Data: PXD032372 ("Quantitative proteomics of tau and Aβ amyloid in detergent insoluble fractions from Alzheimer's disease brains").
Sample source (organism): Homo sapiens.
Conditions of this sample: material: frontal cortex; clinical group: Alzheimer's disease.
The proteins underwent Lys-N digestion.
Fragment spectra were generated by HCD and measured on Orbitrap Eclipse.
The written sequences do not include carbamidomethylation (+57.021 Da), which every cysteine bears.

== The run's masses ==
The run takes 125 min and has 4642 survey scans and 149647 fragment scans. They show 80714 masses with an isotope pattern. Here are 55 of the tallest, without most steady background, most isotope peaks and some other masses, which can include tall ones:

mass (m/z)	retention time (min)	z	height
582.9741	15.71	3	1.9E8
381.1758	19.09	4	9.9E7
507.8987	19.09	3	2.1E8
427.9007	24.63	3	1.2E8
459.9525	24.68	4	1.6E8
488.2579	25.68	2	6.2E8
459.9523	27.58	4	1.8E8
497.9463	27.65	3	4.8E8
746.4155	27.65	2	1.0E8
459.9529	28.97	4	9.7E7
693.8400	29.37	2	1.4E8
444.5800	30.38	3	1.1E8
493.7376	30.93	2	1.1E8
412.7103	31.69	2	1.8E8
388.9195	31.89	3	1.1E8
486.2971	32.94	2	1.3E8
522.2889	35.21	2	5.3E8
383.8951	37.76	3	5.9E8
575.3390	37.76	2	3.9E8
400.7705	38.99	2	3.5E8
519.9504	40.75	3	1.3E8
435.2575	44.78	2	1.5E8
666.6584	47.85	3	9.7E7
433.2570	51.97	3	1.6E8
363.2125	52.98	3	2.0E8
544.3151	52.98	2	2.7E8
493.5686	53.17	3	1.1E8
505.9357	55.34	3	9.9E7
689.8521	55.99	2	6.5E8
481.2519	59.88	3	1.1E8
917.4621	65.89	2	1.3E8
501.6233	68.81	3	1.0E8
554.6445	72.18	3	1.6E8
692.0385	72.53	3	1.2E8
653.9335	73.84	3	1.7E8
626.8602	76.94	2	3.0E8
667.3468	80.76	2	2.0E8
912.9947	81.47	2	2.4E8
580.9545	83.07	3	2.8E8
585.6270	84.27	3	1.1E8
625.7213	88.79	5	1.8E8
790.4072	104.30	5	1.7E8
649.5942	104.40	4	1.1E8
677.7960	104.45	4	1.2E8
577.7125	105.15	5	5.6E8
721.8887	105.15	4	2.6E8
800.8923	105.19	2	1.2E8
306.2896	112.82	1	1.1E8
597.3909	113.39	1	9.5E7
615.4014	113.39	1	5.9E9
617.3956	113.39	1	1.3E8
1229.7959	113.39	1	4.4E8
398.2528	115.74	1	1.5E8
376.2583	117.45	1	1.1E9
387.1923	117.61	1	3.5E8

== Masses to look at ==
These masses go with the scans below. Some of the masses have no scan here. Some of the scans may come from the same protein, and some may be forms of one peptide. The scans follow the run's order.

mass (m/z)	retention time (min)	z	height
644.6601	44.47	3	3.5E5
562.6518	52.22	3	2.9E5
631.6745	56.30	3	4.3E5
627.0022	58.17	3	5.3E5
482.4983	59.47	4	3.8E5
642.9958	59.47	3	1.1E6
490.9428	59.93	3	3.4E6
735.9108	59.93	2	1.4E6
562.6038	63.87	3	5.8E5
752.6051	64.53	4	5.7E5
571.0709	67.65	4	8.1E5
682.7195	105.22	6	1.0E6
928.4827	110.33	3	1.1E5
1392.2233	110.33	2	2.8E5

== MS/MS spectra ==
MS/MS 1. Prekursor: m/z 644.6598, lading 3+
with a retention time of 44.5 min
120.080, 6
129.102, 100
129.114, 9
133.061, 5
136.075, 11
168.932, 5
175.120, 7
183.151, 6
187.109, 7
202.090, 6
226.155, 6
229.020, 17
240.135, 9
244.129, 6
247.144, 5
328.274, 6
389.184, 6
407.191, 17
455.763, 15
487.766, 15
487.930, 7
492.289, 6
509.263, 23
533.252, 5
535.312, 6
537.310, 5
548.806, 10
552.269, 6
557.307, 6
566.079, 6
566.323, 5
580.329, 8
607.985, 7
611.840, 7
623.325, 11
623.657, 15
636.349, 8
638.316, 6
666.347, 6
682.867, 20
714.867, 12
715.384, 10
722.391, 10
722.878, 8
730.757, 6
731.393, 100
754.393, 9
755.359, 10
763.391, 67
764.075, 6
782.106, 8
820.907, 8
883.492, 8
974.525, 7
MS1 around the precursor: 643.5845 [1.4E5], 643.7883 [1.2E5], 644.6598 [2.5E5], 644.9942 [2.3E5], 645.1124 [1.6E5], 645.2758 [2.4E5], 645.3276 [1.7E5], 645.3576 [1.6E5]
Interpreted peaks:
731.393  y14-CH4SO(2+)
763.391  y14(2+)
509.263  y14(3+)
682.867  y13-CH4SO(2+)
407.191  b3
623.657  parent-CH4SO(3+) iso1
455.763  y9-CH4SO(2+)
487.766  y9(2+)
714.867  y13(2+)
136.075  imm Y
623.325  parent-CH4SO(3+)
754.393  y14-H2O(2+)
129.114  imm R
820.907  y15(2+)
974.525  y9
175.120  y1
552.269  internal PPLED
666.347  y12(2+)
389.184  b3-H2O
Best match: KYDPPLEDGAM[Oxidation]PSARLR
Reliability: fairly confident, 90%
From: F-actin-capping protein subunit beta (CAPZB, P47756)

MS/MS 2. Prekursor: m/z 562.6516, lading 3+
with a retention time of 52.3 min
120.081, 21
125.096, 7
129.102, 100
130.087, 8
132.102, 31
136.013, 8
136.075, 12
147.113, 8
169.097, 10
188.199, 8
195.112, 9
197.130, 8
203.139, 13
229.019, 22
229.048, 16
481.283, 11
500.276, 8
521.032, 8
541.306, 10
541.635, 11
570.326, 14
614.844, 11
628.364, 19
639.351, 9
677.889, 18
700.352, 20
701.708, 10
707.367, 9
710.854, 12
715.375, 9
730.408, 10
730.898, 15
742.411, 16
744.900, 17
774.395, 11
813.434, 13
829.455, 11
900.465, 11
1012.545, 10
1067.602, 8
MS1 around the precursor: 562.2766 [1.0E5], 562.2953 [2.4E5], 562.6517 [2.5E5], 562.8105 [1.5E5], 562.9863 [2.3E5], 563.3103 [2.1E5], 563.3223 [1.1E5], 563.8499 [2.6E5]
Interpreted peaks:
132.102  y1
677.889  b12(2+)
742.411  b13(2+)
203.139  y2
Best match: KSKQEALKNDLVEAL
Reliability: fairly confident, 90%
From: F-actin-capping protein subunit beta (CAPZB, P47756)

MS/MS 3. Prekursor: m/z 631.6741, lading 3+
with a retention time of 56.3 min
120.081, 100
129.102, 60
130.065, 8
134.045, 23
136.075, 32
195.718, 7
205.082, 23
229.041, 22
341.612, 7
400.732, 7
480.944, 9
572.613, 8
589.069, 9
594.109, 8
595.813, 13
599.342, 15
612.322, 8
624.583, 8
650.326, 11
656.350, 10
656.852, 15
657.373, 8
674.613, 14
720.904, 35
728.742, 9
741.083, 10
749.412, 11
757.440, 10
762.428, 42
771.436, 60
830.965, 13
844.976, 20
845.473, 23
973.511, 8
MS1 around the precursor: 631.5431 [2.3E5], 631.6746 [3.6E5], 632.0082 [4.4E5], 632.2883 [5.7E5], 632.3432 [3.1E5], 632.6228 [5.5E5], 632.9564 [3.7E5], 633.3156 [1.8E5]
Interpreted peaks:
120.081  imm F
771.436  b14(2+)
762.428  b14-H2O(2+)
720.904  b13(2+)
134.045  y1
845.473  b15(2+) iso1
205.082  y2
844.976  b15(2+)
400.732  b7(2+)
Best match: KTKDIVN[Deamidated]GLRSVQTFAD
Reliability: leaning, 80%
Competing matches: none of these (doubtful, 20%)
From: F-actin-capping protein subunit beta (CAPZB, P47756), if the peptide is right

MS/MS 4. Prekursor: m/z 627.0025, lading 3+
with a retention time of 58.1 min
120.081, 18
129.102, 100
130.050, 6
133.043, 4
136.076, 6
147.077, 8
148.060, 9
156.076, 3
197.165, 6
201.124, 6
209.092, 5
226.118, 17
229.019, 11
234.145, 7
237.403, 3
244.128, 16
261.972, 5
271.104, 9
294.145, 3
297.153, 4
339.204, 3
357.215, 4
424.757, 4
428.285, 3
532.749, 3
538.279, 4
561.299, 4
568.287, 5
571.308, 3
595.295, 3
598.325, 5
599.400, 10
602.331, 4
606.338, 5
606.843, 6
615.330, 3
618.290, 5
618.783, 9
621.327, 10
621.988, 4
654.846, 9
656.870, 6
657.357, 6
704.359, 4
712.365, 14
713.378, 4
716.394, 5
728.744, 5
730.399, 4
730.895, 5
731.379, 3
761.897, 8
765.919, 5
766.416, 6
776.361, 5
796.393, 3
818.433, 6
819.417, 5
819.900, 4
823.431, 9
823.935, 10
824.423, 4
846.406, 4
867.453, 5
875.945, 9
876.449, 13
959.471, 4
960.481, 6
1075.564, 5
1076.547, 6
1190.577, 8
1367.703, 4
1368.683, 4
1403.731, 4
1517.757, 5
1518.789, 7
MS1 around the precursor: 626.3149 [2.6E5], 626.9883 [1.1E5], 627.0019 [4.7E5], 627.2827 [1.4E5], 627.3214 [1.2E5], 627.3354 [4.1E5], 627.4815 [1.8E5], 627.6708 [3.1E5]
Interpreted peaks:
120.081  imm F
226.118  b2-H2O
244.128  b2
712.365  y13(2+)
876.449  y16(2+) iso1
823.935  b15(2+) iso1
621.327  parent-NH3(3+)
654.846  y12(2+)
875.945  y16(2+)
823.431  b15(2+)
761.897  y14(2+)
234.145  y2
818.433  y15(2+)
606.843  b11(2+) iso1
766.416  b14(2+) iso1
656.870  b12(2+)
606.338  b11(2+)
730.895  b13(2+) iso1
765.919  b14(2+)
867.453  y16-NH3(2+)
730.399  b13(2+)
357.215  b3
796.393  y7
339.204  b3-H2O
571.308  b5
Best match: KDIVN[Deamidated]GLRSVQTFADKS
Reliability: confident, 99%
From: F-actin-capping protein subunit beta (CAPZB, P47756)

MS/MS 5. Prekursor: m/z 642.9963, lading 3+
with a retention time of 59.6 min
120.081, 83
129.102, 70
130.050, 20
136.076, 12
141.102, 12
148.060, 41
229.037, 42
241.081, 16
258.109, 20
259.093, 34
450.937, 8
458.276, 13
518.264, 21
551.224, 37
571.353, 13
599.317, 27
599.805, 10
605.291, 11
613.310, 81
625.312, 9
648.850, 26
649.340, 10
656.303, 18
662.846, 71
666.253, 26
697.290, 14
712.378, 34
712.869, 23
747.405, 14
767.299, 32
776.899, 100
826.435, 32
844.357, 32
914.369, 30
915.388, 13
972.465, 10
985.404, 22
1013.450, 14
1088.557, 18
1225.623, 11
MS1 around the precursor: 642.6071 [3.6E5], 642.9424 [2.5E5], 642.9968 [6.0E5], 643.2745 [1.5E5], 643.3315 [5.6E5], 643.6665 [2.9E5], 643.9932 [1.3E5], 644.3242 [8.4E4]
Interpreted peaks:
776.899  b13(2+)
613.310  b10(2+)
662.846  b11(2+)
148.060  y1
259.093  y2-NH3
712.378  b12(2+)
826.435  b14(2+)
258.109  y2-H2O
130.050  y1-H2O
1088.557  b9
1225.623  b10
Best match: KIKGCWDSIHVVEVQE
Reliability: fairly confident, 90%
From: F-actin-capping protein subunit beta (CAPZB, P47756)
Probable second peptide in the scan: KYEEM[Oxidation]FPAFTDSREC (3+), giving y4 551.224, y5 666.253, b5 697.290, y6 767.299, b6 844.357, y7 914.369, y8 985.404

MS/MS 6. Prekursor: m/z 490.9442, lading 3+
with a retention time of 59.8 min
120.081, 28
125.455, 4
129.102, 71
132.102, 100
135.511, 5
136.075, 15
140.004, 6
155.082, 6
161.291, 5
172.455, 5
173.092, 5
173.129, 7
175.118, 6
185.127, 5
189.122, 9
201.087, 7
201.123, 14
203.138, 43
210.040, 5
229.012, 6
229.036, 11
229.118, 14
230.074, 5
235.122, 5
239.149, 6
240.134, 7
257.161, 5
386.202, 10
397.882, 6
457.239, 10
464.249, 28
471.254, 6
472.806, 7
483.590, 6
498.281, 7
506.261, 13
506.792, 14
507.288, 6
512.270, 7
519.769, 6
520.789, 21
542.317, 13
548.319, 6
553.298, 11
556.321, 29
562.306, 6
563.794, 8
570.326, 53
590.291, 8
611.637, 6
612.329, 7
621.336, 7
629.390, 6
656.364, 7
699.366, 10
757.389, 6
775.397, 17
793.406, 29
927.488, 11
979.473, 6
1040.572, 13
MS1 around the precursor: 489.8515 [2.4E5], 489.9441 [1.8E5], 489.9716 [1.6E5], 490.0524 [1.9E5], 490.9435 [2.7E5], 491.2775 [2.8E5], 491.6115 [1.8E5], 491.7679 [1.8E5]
Interpreted peaks:
132.102  y1
570.326  b5
203.138  y2
120.081  b2-H2O(2+)
464.249  b8(2+)
520.789  b9(2+)
201.123  internal DL-CO
229.118  internal DL
1040.572  b9
553.298  b5-NH3
927.488  b8
457.239  b4
386.202  b3
240.134  b2-NH3
201.087  internal EA
471.254  internal LKND
239.149  b2-H2O
173.092  internal EA-CO
257.161  b2
185.127  y2-H2O
Best match: KQEALKNDLVEAL
Reliability: confident, 99%
From: F-actin-capping protein subunit beta (CAPZB, P47756)

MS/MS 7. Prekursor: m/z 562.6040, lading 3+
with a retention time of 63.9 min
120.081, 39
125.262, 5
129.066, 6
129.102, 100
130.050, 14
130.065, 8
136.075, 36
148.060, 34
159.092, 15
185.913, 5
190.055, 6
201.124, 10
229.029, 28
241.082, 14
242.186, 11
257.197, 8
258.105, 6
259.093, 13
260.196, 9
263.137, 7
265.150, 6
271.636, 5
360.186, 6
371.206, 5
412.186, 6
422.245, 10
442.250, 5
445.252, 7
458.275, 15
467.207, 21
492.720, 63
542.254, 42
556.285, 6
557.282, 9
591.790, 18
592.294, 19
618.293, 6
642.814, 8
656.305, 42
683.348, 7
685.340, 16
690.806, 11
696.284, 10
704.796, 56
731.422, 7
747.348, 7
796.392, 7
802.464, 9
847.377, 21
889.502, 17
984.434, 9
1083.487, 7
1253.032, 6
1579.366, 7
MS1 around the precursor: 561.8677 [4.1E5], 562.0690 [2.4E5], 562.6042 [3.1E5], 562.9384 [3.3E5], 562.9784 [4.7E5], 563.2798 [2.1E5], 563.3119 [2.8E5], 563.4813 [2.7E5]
Against scan 5, the neutral mass is about 241.18 Da lighter. Recurring here: scan 5's y1. Shifted by that mass, divided by the ion's charge: scan 5's b9 to 847.377 (b7 here), b10 to 984.434 (b8 here), b10(2+) to 492.720 (b8(2+) here), b11(2+) to 542.254 (b9(2+) here), b12(2+) to 591.790 (b10(2+) here).
Interpreted peaks:
492.720  b8(2+)
656.305  b11(2+)
542.254  b9(2+)
148.060  y1
847.377  b7
592.294  b10(2+) iso1
591.790  b10(2+)
685.340  y6-NH3
159.092  imm W
130.050  y1-H2O
259.093  y2-NH3
984.434  b8
258.105  y2-H2O
Best match: KGCWDSIHVVEVQE
Reliability: fairly confident, 90%
From: F-actin-capping protein subunit beta (CAPZB, P47756)

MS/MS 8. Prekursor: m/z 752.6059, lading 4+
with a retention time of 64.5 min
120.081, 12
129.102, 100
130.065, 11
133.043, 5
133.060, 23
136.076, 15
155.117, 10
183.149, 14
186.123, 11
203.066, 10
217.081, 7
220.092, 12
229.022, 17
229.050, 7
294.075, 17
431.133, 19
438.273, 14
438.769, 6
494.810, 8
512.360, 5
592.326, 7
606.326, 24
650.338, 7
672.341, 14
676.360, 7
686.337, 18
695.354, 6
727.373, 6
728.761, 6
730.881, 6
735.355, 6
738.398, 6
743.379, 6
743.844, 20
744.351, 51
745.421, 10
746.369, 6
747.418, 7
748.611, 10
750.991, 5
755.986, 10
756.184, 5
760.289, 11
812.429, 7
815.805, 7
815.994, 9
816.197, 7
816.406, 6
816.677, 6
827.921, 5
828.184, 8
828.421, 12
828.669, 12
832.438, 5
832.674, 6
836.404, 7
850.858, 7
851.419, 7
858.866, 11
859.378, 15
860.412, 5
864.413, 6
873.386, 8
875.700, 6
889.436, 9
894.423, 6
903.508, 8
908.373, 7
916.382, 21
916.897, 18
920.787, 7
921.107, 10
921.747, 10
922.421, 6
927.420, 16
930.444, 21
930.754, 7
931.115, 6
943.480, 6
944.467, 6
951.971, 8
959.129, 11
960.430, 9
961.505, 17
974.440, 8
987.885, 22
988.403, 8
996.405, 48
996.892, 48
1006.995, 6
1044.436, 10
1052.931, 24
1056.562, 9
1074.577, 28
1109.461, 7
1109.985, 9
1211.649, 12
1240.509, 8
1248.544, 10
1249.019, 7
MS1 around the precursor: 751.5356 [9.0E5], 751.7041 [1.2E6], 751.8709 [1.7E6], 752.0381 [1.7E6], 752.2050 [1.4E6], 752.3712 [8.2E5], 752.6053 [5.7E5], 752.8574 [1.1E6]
Interpreted peaks:
996.405  y16(2+)
1052.931  y17(2+)
133.060  y1
987.885  y16-NH3(2+)
916.382  y15(2+)
927.420  y23(3+)
136.076  imm Y
220.092  y2
858.866  y14(2+)
959.129  b24(3+)
1044.436  y17-NH3(2+)
155.117  b3-H2O(2+)
1248.544  y20(2+)
203.066  y2-NH3
960.430  y24(3+)
832.674  y20(3+)
746.369  y6
512.360  b5
133.043  imm C(cam)
Best match: KVVGKDYLLCDYNRDGDSYRSPWSN
Reliability: fairly confident, 90%
From: F-actin-capping protein subunit beta (CAPZB, P47756)

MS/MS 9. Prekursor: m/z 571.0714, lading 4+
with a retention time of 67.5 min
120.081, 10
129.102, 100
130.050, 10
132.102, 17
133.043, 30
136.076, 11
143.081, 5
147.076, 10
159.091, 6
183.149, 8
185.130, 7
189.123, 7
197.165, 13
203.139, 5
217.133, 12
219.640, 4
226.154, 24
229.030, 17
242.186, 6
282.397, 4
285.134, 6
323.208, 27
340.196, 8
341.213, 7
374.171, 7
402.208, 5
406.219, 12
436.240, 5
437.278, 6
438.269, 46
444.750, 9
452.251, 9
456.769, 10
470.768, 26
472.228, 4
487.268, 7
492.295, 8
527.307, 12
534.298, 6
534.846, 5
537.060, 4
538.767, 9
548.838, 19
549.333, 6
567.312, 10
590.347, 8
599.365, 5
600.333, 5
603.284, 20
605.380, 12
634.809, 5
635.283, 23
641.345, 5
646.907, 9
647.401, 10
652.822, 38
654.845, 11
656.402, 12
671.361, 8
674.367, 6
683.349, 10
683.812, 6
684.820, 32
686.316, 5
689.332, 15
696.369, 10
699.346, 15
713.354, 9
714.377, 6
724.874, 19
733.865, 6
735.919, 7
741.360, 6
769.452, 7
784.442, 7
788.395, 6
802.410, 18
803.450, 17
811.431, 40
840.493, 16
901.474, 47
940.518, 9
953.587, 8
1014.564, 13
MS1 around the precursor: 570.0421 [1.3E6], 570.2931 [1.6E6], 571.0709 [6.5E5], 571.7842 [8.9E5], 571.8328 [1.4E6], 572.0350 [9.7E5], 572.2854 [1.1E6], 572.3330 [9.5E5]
Interpreted peaks:
129.102  b2(2+)
438.269  y4
811.431  y7
133.043  imm C(cam)
323.208  y3-H2O
226.154  y2-H2O
548.838  b10(2+)
605.380  b11(2+)
406.219  y7(2+)
120.081  imm F
696.369  y6-H2O
567.312  y5
452.251  internal EPPK
492.295  b9(2+)
784.442  b14(2+)
735.919  b13(2+)
341.213  y3
374.171  internal PFE
714.377  y6
600.333  b5
219.640  y4(2+)
Best match: KKVEDAKIAILTCPFEPPKP
Reliability: fairly confident, 90%

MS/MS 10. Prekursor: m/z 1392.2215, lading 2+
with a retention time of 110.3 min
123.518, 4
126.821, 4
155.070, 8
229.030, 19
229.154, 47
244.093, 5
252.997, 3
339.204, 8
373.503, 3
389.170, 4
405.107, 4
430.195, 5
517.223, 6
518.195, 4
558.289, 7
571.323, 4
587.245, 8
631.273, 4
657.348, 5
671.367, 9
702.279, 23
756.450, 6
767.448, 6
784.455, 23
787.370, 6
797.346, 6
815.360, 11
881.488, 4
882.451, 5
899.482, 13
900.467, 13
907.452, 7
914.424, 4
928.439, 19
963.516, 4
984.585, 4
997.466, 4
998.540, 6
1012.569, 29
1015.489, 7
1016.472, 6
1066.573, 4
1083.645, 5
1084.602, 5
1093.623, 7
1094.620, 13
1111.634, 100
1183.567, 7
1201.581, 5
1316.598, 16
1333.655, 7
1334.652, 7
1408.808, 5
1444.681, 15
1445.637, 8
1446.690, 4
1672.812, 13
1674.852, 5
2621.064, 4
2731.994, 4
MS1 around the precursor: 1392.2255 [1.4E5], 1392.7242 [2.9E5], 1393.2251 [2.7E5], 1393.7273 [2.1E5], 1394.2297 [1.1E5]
Interpreted peaks:
1111.634  b10
229.154  y2
1012.569  b9
784.455  b7
702.279  internal PSLCED
1094.620  b10-NH3
1672.812  y15
899.482  b8
671.367  b6
587.245  internal PSLCE
339.204  b3-NH3
558.289  b5
1093.623  b10-H2O
1083.645  a10
882.451  b8-NH3
1408.808  b13
244.093  internal DQ
430.195  internal NLSD
389.170  internal SSVD
518.195  internal LCED
405.107  internal CED
Best match: KNLSDLIDLVPSLCEDLLSSVDQPL
Reliability: fairly confident, 90%
From: F-actin-capping protein subunit beta (CAPZB, P47756)

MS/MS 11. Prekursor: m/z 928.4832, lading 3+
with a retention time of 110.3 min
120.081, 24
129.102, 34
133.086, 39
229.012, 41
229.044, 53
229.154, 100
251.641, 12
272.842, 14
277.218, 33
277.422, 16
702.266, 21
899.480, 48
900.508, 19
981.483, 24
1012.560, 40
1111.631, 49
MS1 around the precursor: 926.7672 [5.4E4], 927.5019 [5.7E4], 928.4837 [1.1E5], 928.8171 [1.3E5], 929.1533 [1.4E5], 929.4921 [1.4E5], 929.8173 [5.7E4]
The same neutral mass as scan 10, at another charge and at about the same time. The peaks in common include scan 10's b8, b9, b10 and y2.
Interpreted peaks:
229.154  y2
1111.631  b10
899.480  b8
1012.560  b9
Best match: KNLSDLIDLVPSLCEDLLSSVDQPL
Reliability: tentative, 60%
Competing matches: none of these (tentative, 40%)
From: F-actin-capping protein subunit beta (CAPZB, P47756), if the peptide is right

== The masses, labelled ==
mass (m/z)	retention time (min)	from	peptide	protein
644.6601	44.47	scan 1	KYDPPLEDGAM[Oxidation]PSARLR	CAPZB
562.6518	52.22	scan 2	KSKQEALKNDLVEAL	CAPZB
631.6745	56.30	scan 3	KTKDIVN[Deamidated]GLRSVQTFAD (uncertain)	CAPZB, if the peptide is right
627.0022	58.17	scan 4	KDIVN[Deamidated]GLRSVQTFADKS	CAPZB
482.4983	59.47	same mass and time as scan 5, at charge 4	KIKGCWDSIHVVEVQE	CAPZB
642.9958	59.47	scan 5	KIKGCWDSIHVVEVQE	CAPZB
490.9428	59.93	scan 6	KQEALKNDLVEAL	CAPZB
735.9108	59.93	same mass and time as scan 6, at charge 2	KQEALKNDLVEAL	CAPZB
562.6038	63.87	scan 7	KGCWDSIHVVEVQE	CAPZB
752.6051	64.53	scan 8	KVVGKDYLLCDYNRDGDSYRSPWSN	CAPZB
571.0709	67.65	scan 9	KKVEDAKIAILTCPFEPPKP	-
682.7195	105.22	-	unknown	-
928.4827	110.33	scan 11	KNLSDLIDLVPSLCEDLLSSVDQPL (uncertain)	CAPZB, if the peptide is right
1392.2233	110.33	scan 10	KNLSDLIDLVPSLCEDLLSSVDQPL	CAPZB

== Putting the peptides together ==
- Scans 1, 2, 4, 5, 6, 7, 8 and 10: 8 peptides of F-actin-capping protein subunit beta (CAPZB, P47756). These scans cover residues 23-47, 53-94, 143-158 and 237-266 of its 272 residues. Scans 3 and 11 may belong here too.